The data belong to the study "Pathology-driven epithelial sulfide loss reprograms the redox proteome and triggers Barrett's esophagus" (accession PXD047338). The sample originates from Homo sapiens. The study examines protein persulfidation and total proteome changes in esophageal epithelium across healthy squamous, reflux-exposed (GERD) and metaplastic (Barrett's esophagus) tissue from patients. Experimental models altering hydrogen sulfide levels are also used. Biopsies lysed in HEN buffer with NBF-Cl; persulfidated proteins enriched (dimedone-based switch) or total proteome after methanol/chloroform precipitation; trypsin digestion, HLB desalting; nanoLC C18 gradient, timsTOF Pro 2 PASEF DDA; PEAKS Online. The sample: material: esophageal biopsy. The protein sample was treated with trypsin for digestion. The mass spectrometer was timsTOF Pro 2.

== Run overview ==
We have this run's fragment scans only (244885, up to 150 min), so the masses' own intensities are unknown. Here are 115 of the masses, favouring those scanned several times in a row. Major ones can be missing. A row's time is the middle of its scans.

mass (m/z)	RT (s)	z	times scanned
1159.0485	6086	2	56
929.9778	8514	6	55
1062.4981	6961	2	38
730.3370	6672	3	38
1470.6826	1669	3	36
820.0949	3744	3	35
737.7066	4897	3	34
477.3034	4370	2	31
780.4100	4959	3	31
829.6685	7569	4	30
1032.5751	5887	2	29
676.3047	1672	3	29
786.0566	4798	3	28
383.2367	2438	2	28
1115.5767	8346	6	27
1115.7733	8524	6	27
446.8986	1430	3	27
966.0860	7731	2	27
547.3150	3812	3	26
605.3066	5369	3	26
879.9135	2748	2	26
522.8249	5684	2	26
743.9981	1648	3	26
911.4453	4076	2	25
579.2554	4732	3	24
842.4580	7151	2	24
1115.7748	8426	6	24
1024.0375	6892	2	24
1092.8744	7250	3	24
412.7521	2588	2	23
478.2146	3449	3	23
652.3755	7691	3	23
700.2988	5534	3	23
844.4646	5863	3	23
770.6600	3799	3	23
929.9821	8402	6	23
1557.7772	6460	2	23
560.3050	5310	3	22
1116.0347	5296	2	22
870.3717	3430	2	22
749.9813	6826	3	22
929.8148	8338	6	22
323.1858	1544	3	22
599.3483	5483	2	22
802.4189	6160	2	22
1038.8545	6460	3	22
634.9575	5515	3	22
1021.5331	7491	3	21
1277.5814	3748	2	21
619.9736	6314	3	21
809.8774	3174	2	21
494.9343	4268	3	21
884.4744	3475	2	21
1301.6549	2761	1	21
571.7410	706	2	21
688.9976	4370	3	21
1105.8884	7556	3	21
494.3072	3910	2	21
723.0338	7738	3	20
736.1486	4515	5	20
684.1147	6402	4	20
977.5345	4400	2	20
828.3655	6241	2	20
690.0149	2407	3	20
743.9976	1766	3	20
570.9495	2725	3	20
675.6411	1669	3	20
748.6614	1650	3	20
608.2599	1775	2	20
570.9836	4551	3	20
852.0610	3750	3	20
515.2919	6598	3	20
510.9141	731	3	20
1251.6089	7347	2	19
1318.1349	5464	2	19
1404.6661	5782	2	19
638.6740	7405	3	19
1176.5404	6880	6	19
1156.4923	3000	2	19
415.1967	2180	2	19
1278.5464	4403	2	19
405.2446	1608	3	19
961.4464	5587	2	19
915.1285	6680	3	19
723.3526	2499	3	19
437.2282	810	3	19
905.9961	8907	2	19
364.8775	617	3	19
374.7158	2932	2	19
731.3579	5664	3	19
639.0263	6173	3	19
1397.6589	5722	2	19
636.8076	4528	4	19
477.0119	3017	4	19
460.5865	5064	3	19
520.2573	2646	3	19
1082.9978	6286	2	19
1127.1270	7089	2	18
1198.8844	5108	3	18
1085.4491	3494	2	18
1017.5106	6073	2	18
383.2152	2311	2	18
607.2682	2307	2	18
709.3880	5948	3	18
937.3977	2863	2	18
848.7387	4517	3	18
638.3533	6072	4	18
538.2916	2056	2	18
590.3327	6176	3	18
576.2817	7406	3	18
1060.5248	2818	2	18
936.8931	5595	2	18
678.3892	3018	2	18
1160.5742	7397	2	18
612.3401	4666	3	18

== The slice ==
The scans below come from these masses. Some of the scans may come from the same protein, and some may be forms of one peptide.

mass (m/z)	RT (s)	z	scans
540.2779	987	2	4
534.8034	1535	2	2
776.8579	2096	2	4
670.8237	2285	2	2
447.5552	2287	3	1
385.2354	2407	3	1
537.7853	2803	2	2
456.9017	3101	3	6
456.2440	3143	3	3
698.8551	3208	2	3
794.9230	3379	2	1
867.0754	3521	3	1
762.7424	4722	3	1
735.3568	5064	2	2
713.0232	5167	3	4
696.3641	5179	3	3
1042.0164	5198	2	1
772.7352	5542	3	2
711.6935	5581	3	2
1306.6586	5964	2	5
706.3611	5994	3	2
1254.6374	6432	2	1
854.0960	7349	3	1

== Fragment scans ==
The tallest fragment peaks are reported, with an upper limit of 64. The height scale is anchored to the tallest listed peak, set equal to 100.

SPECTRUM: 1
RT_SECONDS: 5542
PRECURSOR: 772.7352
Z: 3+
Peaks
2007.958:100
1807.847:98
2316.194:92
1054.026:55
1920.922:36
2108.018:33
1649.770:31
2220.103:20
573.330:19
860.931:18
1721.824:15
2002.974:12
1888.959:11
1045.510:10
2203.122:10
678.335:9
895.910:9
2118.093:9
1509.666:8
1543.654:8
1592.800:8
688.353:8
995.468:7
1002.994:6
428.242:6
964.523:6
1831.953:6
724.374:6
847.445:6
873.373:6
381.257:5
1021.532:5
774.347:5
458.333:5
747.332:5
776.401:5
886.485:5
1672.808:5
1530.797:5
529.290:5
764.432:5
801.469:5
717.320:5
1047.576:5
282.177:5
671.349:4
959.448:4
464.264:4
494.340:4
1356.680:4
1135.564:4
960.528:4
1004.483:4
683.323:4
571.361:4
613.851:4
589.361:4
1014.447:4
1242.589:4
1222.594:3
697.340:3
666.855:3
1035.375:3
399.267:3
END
Fragment annotation: 2316.194: parent, 1888.959: y18, 428.242: b4, 1831.953: y17, 724.374: b7-H2O, 847.445: y8, 776.401: y7, 1047.576: y10, 1356.680: b13, 960.528: y9, 666.855: y13^2+
Call: AKLDGAWLEGDLSLADKDVTAK
Estimated probability: 90%
Source protein: Protein AHNAK2 (AHNAK2, Q8IVF2)
Probable second peptide in the scan: VLVSLSAGGRDEGNYLDDALVR (3+, m/z 773.73): 573.330: y5, 1135.564: y10, 1807.847: y17, 2007.958: y19

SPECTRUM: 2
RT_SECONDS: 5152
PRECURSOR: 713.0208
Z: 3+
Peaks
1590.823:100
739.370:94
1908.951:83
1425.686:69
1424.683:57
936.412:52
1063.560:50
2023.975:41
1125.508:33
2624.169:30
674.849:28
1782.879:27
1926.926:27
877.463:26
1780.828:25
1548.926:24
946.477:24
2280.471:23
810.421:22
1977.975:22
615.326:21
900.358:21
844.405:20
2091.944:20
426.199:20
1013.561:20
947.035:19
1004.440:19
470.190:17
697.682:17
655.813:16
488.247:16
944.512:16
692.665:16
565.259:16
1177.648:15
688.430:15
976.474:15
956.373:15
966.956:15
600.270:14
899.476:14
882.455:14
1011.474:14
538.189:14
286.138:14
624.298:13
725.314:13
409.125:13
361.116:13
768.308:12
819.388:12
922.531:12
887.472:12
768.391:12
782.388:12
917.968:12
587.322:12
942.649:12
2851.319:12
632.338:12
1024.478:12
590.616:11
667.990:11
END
Fragment annotation: 1590.823: y15, 739.370: y14^2+, 1908.951: y18, 1063.560: y10, 2023.975: y19, 674.849: y13^2+, 877.463: y8, 286.138: b3
Call: LDGAW[Trp->Kynurenin]LEGDLSVADKDVTTK
Estimated probability: 40%
Source protein: Protein AHNAK2 (AHNAK2, Q8IVF2), if the peptide is right

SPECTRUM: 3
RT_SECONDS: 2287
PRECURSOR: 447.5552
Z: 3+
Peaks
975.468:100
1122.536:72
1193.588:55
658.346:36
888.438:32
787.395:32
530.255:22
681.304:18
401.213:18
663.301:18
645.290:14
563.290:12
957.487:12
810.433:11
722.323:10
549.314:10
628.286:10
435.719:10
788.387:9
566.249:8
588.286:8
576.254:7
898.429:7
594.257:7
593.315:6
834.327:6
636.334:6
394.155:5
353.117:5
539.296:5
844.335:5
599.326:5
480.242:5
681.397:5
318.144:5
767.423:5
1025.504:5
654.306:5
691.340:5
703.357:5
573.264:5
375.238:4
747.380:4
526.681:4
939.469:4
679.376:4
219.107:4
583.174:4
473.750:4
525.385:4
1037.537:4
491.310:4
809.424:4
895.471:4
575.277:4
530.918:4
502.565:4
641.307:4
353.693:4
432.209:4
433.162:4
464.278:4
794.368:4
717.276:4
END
Fragment annotation: 975.468: y8, 1122.536: y9, 1193.588: y10, 658.346: y5, 888.438: y7, 787.395: y6, 530.255: y4, 401.213: y3, 435.719: y7-H2O^2+, 588.286: y10-H2O^2+, 794.368: b7-NH3
Call: FAFSTEKEPER
Estimated probability: 99%
Source protein: Protein AHNAK2 (AHNAK2, Q8IVF2)

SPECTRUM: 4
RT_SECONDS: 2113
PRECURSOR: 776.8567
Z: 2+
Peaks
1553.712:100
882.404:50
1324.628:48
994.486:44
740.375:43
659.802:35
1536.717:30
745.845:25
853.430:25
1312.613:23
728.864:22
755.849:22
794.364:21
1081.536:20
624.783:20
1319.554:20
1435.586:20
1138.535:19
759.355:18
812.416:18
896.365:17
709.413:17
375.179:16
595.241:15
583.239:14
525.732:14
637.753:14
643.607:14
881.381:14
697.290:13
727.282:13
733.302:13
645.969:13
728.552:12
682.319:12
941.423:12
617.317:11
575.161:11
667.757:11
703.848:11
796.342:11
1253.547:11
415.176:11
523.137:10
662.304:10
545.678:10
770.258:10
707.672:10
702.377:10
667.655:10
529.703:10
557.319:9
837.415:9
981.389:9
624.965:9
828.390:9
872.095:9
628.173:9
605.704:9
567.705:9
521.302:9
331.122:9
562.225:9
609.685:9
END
Fragment annotation: 1324.628: y13, 994.486: y9, 794.364: y7, 1081.536: y10, 1138.535: y11, 759.355: b8, 1253.547: y12, 415.176: b4
Call: VEADGSLSSM[Oxidation]QGDLK
Estimated probability: 90%
Source protein: Protein AHNAK2 (AHNAK2, Q8IVF2)

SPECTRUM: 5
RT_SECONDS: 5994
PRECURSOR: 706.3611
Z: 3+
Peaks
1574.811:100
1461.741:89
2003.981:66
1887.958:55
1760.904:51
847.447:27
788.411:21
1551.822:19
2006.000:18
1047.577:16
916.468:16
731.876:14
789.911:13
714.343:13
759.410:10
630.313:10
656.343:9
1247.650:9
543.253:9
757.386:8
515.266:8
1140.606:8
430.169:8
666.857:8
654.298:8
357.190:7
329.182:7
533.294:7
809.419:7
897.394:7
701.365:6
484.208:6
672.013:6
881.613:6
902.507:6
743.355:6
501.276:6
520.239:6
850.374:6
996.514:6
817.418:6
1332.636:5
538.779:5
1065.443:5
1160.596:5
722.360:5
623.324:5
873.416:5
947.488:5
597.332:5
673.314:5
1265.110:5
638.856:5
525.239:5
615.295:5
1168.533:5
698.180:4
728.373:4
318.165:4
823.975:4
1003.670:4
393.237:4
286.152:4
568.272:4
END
Against scan 1, the neutral mass is about 199.12 Da lighter. Shared peaks include that scan's y8, y10 and y13^2+.
Fragment annotation: 1574.811: y15, 1461.741: y14, 2003.981: y19, 1760.904: y16, 847.447: y8, 1047.577: y10, 916.468: y17^2+, 656.343: b6, 543.253: b5, 430.169: internal-DGAW, 666.857: y13^2+, 533.294: y5, 722.360: y14-H2O^2+, 525.239: b5-H2O
Call: LDGAWLEGDLSLADKDVTAK
Estimated probability: 90%
Source protein: Protein AHNAK2 (AHNAK2, Q8IVF2)

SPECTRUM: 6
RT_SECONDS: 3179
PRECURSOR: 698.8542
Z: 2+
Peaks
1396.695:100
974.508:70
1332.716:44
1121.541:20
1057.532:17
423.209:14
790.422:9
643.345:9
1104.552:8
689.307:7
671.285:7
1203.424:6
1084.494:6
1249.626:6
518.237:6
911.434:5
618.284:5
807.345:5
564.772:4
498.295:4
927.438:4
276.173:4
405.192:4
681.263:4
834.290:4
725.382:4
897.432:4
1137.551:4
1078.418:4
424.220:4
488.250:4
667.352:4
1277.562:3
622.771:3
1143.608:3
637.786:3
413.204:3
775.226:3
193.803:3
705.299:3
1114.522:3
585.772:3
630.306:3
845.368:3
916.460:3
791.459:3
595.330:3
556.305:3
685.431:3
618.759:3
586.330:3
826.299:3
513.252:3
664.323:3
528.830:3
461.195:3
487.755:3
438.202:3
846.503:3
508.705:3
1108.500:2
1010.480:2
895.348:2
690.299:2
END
Fragment annotation: 974.508: y10, 1121.541: y11, 423.209: b3, 790.422: y8, 643.345: y7, 1249.626: y12, 276.173: b2, 405.192: b3-H2O, 488.250: internal-PSFGV, 586.330: y6, 487.755: y10^2+
Call: FKM[Oxidation]PSFGVSAPGR
Estimated probability: 99%
Source protein: Protein AHNAK2 (AHNAK2, Q8IVF2)

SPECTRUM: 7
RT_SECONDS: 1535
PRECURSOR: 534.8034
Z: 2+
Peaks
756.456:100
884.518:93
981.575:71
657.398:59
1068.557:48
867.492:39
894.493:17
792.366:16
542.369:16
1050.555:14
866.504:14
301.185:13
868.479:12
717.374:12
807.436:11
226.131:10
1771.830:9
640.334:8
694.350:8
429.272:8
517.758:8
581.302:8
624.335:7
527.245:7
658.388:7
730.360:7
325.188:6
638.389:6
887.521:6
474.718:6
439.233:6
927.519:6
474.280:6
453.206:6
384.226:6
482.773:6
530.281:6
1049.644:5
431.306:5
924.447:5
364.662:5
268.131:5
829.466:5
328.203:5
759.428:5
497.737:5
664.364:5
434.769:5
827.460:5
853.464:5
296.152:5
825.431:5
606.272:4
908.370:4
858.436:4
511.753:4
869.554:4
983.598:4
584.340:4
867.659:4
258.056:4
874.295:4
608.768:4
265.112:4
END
Fragment annotation: 756.456: y7, 884.518: y8, 981.575: y9, 657.398: y6, 867.492: y8-NH3, 542.369: y5, 866.504: y8-H2O, 301.185: y3, 807.436: b8-H2O, 640.334: b6, 527.245: b5, 325.188: internal-PQV, 482.773: y9-NH3^2+, 825.431: b8
Call: SPQVDIKGPK
Estimated probability: 99%
Source protein: Protein AHNAK2 (AHNAK2, Q8IVF2)

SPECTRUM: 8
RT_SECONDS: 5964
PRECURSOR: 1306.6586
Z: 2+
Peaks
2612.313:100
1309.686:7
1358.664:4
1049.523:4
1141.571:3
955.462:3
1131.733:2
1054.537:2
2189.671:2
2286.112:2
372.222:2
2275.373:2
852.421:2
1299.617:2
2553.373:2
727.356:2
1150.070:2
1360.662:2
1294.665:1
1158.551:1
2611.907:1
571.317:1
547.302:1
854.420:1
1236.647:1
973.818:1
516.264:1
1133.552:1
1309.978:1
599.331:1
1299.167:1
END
Fragment annotation: 2612.313: parent, 1358.664: y13, 1141.571: b11, 955.462: b9, 1054.537: b10, 372.222: y4, 727.356: b7, 1294.665: y13-CH4SO, 571.317: y6, 1236.647: b12-H2O, 516.264: b5
Call: VEVTSPNLDVSLPSM[Oxidation]EVDIQAPGAK
Estimated probability: 90%
Source protein: Protein AHNAK2 (AHNAK2, Q8IVF2)

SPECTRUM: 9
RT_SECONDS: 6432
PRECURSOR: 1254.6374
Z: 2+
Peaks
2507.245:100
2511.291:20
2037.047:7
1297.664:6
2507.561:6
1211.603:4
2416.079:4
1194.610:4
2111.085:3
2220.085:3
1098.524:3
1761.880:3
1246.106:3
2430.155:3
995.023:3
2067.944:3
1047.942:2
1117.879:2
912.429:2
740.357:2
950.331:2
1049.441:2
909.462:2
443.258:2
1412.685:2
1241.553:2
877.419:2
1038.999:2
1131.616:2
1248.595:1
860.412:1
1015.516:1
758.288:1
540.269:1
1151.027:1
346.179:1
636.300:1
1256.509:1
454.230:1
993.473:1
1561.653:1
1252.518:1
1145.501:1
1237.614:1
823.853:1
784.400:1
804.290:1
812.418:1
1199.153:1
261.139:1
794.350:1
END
Fragment annotation: 2037.047: y20, 1297.664: y13, 1211.603: b12, 1098.524: b11, 1246.106: parent-NH3^2+, 912.429: b9, 443.258: y5, 454.230: b5-H2O, 993.473: b10-H2O
Call: AEVTAPDVEVSLPSVEVDVEAPGAK
Estimated probability: 60%
Source protein: Protein AHNAK2 (AHNAK2, Q8IVF2), if the peptide is right

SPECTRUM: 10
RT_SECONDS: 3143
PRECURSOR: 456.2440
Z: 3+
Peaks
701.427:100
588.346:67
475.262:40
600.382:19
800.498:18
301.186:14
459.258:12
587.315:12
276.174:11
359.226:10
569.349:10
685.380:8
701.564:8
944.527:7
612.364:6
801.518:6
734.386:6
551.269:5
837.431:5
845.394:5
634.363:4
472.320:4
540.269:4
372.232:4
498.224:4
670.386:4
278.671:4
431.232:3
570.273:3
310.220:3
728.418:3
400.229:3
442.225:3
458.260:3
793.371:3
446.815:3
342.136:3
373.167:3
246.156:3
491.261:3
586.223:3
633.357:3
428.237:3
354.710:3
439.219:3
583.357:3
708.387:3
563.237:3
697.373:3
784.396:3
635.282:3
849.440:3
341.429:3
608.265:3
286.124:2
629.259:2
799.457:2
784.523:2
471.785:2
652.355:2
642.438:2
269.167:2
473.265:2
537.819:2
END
Fragment annotation: 301.186: y3, 459.258: y5, 587.315: y7, 276.174: b2, 569.349: b5-CH4SO, 944.527: y10, 734.386: y8, 837.431: b7, 442.225: y5-NH3
Call: FKM[Oxidation]PLFGASAPGK
Estimated probability: 90%
Source protein: Protein AHNAK2 (AHNAK2, Q8IVF2)

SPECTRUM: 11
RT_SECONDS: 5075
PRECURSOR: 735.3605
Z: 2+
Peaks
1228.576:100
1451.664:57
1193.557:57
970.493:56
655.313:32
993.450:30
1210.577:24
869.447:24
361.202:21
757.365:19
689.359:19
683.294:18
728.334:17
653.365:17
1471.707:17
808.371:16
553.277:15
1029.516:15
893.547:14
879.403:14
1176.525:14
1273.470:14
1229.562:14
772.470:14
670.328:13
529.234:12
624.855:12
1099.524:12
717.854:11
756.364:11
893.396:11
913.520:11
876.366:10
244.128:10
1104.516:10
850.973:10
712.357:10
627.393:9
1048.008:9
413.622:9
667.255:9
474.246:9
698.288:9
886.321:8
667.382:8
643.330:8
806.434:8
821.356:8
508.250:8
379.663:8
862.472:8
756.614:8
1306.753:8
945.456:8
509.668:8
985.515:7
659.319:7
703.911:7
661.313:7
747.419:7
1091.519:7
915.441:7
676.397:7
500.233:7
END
Fragment annotation: 1228.576: y10, 970.493: y8, 655.313: y5, 1210.577: y10-H2O, 869.447: y7, 756.364: y6, 508.250: y4, 945.456: b8-NH3, 500.233: b4
Call: LQEETITFFDAR
Estimated probability: 99%
Source protein: Protein AHNAK2 (AHNAK2, Q8IVF2)

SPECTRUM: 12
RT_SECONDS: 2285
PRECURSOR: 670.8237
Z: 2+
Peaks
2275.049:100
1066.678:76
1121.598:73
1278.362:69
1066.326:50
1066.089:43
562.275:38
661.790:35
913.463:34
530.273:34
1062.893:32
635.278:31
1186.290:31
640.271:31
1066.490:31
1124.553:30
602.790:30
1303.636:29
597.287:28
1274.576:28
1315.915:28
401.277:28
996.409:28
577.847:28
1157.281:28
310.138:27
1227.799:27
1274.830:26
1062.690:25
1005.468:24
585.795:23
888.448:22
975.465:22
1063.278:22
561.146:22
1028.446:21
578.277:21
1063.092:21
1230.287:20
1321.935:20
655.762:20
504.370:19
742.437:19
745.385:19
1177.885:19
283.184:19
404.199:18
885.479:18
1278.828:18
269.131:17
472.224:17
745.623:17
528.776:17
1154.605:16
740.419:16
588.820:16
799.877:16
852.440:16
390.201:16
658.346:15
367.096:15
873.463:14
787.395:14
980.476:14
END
Same neutral mass as scan 3, at another charge and at about the same time. Shared peaks include that scan's y5, y6 and y8.
Fragment annotation: 597.287: y10^2+, 975.465: y8, 658.346: y5, 787.395: y6
Call: FAFSTEKEPER
Estimated probability: 90%
Source protein: Protein AHNAK2 (AHNAK2, Q8IVF2)

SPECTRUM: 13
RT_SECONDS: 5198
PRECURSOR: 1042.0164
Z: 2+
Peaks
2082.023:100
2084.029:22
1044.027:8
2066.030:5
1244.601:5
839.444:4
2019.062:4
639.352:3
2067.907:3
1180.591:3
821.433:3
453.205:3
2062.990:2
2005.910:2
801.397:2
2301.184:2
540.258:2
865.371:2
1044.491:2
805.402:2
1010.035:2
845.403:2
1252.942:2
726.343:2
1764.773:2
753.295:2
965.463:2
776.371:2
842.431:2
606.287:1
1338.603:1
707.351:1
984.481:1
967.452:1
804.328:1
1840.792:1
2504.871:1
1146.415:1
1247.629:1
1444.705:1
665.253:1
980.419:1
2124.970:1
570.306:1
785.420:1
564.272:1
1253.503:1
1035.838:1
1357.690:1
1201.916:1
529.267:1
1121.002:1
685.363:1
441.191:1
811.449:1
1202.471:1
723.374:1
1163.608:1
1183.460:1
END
Fragment annotation: 1244.601: y11, 839.444: b8, 1180.591: y11-CH4SO, 821.433: b8-H2O, 540.258: b5, 1444.705: y13, 1357.690: y12, 685.363: y6, 811.449: a8
Call: VPDVEVSLPSM[Oxidation]EVDVQAPR
Estimated probability: 90%
Source protein: Protein AHNAK2 (AHNAK2, Q8IVF2)

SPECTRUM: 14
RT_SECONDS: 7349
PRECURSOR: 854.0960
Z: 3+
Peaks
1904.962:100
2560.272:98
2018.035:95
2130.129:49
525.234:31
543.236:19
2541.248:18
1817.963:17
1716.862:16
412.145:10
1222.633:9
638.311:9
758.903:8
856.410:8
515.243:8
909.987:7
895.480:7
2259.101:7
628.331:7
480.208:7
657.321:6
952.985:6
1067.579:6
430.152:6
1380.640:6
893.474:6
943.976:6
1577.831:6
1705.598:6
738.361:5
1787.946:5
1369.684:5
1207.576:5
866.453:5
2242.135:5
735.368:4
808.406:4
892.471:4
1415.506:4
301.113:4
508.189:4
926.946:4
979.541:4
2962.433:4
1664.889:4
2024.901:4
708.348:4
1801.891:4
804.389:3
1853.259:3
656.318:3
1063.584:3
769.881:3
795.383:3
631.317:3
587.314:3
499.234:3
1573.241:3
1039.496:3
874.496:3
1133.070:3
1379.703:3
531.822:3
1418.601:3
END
Fragment annotation: 1904.962: y16, 2560.272: parent, 2018.035: y17, 525.234: b5-H2O, 543.236: b5, 1716.862: y14, 412.145: b4-H2O, 1222.633: y10, 638.311: b6-H2O, 515.243: a5, 952.985: y16^2+, 430.152: b4, 943.976: y16-H2O^2+, 738.361: y6, 1369.684: y11, 1207.576: b21^2+, 866.453: y7, 2242.135: y19-NH3, 808.406: y13^2+, 301.113: internal-GDQ, 979.541: y8, 656.318: b6
Call: EGDQLLSTTVFFENIKYEDALK
Estimated probability: 99%
Source protein: Protein AHNAK2 (AHNAK2, Q8IVF2)

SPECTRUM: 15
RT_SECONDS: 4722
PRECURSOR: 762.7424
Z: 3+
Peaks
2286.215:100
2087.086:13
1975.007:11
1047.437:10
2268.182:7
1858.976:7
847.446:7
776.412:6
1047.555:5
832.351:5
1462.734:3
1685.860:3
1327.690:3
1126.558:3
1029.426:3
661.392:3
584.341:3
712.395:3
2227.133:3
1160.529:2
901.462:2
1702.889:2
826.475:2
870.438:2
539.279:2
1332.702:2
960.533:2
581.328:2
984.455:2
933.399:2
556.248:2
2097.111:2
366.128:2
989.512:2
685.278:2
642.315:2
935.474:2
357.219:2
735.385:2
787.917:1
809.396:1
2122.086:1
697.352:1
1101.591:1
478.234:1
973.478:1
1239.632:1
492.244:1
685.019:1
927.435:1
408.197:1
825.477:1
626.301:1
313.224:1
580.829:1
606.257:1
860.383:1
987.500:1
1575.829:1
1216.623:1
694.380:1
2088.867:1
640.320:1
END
Fragment annotation: 2286.215: parent, 2087.086: y20, 1858.976: y18, 847.446: y8, 776.412: y7, 1047.555: y10, 1685.860: y16-NH3, 1126.558: b11, 661.392: y6, 584.341: b6, 712.395: b7, 1702.889: y16, 1332.702: y13, 960.533: y9, 787.917: y15^2+, 2122.086: b21-H2O, 825.477: b8, 313.224: b3, 580.829: y11^2+, 987.500: y19^2+, 694.380: b7-H2O
Call: AKLDGVQLEGDLSLADKDVTAK
Estimated probability: 99%
Source protein: Protein AHNAK2 (AHNAK2, Q8IVF2)

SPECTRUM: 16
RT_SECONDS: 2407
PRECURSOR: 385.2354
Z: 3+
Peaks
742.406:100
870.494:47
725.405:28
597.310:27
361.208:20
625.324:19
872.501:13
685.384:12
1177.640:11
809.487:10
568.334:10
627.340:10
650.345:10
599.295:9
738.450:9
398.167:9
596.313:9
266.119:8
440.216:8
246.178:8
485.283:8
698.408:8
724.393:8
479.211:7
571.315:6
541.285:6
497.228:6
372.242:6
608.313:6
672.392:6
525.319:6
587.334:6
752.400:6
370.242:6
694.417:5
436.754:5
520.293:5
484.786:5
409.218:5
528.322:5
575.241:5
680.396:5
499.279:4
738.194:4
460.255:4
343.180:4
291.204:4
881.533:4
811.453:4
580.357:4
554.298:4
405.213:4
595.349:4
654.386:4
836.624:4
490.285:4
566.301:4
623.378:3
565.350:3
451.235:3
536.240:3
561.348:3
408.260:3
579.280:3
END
Fragment annotation: 742.406: y7, 870.494: y8, 361.208: y3, 685.384: y6, 246.178: y2, 724.393: y7-H2O, 571.315: y5-NH3, 370.242: internal-ALKG, 694.417: b7
Call: VALKGPQVDVK
Estimated probability: 99%
Source protein: Protein AHNAK2 (AHNAK2, Q8IVF2)

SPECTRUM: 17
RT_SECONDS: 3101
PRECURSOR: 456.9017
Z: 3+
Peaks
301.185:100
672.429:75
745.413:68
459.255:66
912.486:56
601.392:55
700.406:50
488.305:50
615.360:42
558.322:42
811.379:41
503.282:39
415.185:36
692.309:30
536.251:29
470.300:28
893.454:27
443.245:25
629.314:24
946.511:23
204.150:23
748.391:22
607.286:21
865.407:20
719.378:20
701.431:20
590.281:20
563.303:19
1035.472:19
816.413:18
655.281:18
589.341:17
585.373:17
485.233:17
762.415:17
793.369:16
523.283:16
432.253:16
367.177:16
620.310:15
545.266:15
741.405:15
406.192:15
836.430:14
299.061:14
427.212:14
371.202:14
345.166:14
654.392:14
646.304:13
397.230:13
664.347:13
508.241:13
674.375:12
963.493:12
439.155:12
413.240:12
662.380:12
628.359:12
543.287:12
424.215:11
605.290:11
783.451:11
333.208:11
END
Fragment annotation: 301.185: y3, 459.255: y5, 558.322: y6, 811.379: b7, 607.286: b5, 762.415: y8, 793.369: b7-H2O, 406.192: b7^2+, 543.287: b5-CH4SO
Call: FKM[Oxidation]PSFGVSAPGK
Estimated probability: 90%
Source protein: Protein AHNAK2 (AHNAK2, Q8IVF2)

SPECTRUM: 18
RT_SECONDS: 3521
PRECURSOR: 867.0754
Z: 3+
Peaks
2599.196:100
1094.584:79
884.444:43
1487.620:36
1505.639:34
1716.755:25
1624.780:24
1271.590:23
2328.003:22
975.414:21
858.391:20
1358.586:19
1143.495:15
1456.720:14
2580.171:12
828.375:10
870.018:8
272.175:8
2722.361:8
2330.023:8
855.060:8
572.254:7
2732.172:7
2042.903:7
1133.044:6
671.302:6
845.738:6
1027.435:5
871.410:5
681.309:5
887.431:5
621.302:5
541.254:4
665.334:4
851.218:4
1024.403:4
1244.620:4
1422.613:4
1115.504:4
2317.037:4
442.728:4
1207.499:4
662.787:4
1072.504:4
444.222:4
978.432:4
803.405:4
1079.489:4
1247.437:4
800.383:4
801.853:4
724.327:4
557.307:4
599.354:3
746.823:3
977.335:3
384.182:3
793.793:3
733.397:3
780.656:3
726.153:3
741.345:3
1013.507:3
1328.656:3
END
Fragment annotation: 2599.196: parent, 1094.584: y10, 884.444: y8, 1487.620: b13-H2O, 1505.639: b13, 1624.780: y15, 1271.590: b11, 2328.003: b21, 975.414: b8, 858.391: b15^2+, 1358.586: b12, 1143.495: b10, 1456.720: y13, 828.375: b7, 272.175: y2, 572.254: b10^2+, 2042.903: b18, 671.302: b12-NH3^2+, 845.738: parent-CH4SO^3+, 621.302: y11^2+, 442.728: y8^2+, 444.222: y4, 800.383: y21^3+, 801.853: b14^2+, 557.307: y5, 1328.656: y12
Call: AEQDREVM[Oxidation]PAQSM[Oxidation]PLPTELGDPR
Estimated probability: 99%
Source protein: Protein AHNAK2 (AHNAK2, Q8IVF2)

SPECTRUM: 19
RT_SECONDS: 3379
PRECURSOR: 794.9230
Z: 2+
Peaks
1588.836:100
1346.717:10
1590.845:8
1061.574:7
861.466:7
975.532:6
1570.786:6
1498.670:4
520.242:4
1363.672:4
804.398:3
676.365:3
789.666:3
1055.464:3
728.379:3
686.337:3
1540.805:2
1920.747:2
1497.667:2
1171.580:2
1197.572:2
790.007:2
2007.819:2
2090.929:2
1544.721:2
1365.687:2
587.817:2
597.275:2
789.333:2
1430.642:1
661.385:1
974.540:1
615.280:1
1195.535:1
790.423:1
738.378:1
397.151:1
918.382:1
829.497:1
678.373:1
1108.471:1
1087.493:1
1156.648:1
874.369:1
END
Fragment annotation: 1588.836: parent, 1346.717: y13, 1061.574: y10, 861.466: y8, 728.379: b7, 1171.580: b11, 661.385: y6, 974.540: y9, 790.423: y7, 738.378: y14^2+, 1156.648: y11-H2O
Call: LEGDLSLAEKDVTAK
Estimated probability: 95%
Source protein: Protein AHNAK2 (AHNAK2, Q8IVF2)

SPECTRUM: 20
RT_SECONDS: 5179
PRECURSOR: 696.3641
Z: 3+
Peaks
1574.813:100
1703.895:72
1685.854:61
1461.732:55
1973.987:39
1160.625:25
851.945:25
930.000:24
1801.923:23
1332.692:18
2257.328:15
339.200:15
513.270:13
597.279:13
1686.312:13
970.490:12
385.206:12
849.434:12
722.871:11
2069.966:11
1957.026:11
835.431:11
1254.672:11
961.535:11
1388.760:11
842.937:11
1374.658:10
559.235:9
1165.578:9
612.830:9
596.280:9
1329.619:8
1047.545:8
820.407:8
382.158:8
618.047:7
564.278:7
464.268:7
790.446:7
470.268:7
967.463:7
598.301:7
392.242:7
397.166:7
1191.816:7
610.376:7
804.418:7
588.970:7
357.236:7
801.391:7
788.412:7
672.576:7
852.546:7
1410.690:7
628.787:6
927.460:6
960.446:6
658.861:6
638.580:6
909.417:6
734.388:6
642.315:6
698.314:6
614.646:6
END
Against scan 15, this peptide measures about 199.13 Da lighter. Recurring here: scan 15's y10 and y13. Moved by the same mass: that scan's b6 to 385.206 (b4 here), b7 to 513.270 (b5 here).
Fragment annotation: 1574.813: y15, 1685.854: y16-NH3, 1461.732: y14, 1973.987: y19, 1160.625: y11, 851.945: y16^2+, 930.000: y18^2+, 1801.923: y17, 1332.692: y13, 513.270: b5, 385.206: b4, 722.871: y14-NH3^2+, 835.431: b16^2+, 842.937: y16-H2O^2+, 1047.545: y10, 909.417: b9-H2O
Call: LDGVQLEGDLSLADKDVTAK
Estimated probability: 90%
Source protein: Protein AHNAK2 (AHNAK2, Q8IVF2)

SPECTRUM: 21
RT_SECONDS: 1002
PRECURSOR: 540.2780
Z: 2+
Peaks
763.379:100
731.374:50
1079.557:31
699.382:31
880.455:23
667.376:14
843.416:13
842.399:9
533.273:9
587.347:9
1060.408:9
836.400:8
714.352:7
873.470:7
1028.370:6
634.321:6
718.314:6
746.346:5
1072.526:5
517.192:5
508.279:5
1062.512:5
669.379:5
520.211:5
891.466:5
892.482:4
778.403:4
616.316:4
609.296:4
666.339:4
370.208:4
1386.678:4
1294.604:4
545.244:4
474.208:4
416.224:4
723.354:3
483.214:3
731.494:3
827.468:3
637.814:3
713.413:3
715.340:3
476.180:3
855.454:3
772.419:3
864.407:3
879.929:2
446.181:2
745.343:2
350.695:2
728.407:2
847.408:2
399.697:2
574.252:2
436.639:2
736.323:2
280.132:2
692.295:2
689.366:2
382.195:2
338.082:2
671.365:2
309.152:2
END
Fragment annotation: 763.379: y7, 1079.557: parent, 699.382: y7-CH4SO, 836.400: b8, 746.346: y7-NH3, 891.466: y8, 609.296: y5, 666.339: y6, 689.366: b7, 382.195: y7^2+
Call: STKPGFAM[Oxidation]PK
Estimated probability: 99%
Source protein: Protein AHNAK2 (AHNAK2, Q8IVF2)
Probable second peptide in the scan: GYQPTPAM[Oxidation]AK (2+, m/z 540.26): 533.273: y5, 634.321: y6, 715.340: b7, 731.374: y7

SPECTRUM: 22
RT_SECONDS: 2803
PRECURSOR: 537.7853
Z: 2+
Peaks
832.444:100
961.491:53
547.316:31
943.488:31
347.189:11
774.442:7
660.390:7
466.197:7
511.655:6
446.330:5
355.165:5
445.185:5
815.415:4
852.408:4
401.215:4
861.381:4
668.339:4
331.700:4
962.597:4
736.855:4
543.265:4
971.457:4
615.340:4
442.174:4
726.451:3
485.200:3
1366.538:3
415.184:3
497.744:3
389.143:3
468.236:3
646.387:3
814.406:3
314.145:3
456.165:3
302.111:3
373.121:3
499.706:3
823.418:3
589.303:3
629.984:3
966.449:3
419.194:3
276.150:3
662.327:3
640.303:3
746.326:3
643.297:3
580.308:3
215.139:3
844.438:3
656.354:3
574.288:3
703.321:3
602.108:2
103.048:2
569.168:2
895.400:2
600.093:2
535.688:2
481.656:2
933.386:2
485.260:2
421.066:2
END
Compared with scan 19, the neutral mass is about 514.28 Da lighter. Shifted by that mass: scan 19's y7 to 276.150 (y2 here), y8 to 347.189 (y3 here), y13 to 832.444 (y8 here).
Fragment annotation: 832.444: y8, 961.491: y9, 547.316: y5, 943.488: y9-H2O, 347.189: y3, 660.390: y6, 815.415: y8-NH3, 415.184: b4, 276.150: y2, 215.139: a2
Call: LEGDLSLAEK
Estimated probability: 99%
Source protein: Protein AHNAK2 (AHNAK2, Q8IVF2)

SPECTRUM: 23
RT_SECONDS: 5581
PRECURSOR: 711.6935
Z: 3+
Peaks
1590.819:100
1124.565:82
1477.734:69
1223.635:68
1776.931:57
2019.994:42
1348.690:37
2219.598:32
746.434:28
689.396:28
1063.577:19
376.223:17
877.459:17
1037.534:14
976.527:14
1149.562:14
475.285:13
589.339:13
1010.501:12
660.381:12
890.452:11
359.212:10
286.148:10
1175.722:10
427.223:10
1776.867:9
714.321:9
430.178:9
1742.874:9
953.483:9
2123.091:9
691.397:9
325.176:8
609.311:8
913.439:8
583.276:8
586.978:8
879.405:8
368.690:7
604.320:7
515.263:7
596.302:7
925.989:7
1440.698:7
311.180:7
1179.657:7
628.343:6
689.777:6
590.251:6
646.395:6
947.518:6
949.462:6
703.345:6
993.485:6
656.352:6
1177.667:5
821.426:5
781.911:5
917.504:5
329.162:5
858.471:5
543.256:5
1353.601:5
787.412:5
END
Fragment annotation: 1590.819: y15, 1477.734: y14, 1776.931: y16, 2019.994: y19, 1348.690: y13, 1063.577: y10, 877.459: y8, 976.527: y9, 1010.501: y19^2+, 691.397: y6, 515.263: a5, 628.343: a6, 656.352: b6, 543.256: b5, 787.412: y15-NH3^2+
Call: LDGAWLEGDLSVADKDVTTK
Estimated probability: 90%
Source protein: Protein AHNAK2 (AHNAK2, Q8IVF2)

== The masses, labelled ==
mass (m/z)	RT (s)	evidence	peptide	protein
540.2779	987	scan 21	STKPGFAM[Oxidation]PK	AHNAK2
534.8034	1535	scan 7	SPQVDIKGPK	AHNAK2
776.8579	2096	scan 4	VEADGSLSSM[Oxidation]QGDLK	AHNAK2
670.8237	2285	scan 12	FAFSTEKEPER	AHNAK2
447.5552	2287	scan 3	FAFSTEKEPER	AHNAK2
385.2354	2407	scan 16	VALKGPQVDVK	AHNAK2
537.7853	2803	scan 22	LEGDLSLAEK	AHNAK2
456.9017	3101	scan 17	FKM[Oxidation]PSFGVSAPGK	AHNAK2
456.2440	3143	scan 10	FKM[Oxidation]PLFGASAPGK	AHNAK2
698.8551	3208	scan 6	FKM[Oxidation]PSFGVSAPGR	AHNAK2
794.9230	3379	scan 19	LEGDLSLAEKDVTAK	AHNAK2
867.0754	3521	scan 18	AEQDREVM[Oxidation]PAQSM[Oxidation]PLPTELGDPR	AHNAK2
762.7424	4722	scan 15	AKLDGVQLEGDLSLADKDVTAK	AHNAK2
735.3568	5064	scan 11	LQEETITFFDAR	AHNAK2
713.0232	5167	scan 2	LDGAW[Trp->Kynurenin]LEGDLSVADKDVTTK (only a guess)	AHNAK2, if the peptide is right
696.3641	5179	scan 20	LDGVQLEGDLSLADKDVTAK	AHNAK2
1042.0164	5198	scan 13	VPDVEVSLPSM[Oxidation]EVDVQAPR	AHNAK2
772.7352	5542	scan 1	AKLDGAWLEGDLSLADKDVTAK	AHNAK2
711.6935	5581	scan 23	LDGAWLEGDLSVADKDVTTK	AHNAK2
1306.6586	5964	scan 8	VEVTSPNLDVSLPSM[Oxidation]EVDIQAPGAK	AHNAK2
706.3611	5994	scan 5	LDGAWLEGDLSLADKDVTAK	AHNAK2
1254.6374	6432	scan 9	AEVTAPDVEVSLPSVEVDVEAPGAK (uncertain)	AHNAK2, if the peptide is right
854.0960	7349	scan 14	EGDQLLSTTVFFENIKYEDALK	AHNAK2

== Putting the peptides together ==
- Scans 1, 3, 4, 5, 6, 7, 8, 10, 11, 12, 13, 14, 15, 16, 17, 18, 19, 20, 21, 22 and 23: 20 peptides of Protein AHNAK2 (AHNAK2, Q8IVF2). These scans cover residues 155-176, 381-403, 494-504, 680-692, 838-850, 973-994, 1094-1104, 1993-2005, 2109-2127, 2460-2479, 2513-2527, 3408-3417, 3455-3469, 4108-4129, 4415-4439, 5016-5025 and 5726-5737 of its 5795 residues. Scans 2 and 9 may belong here too.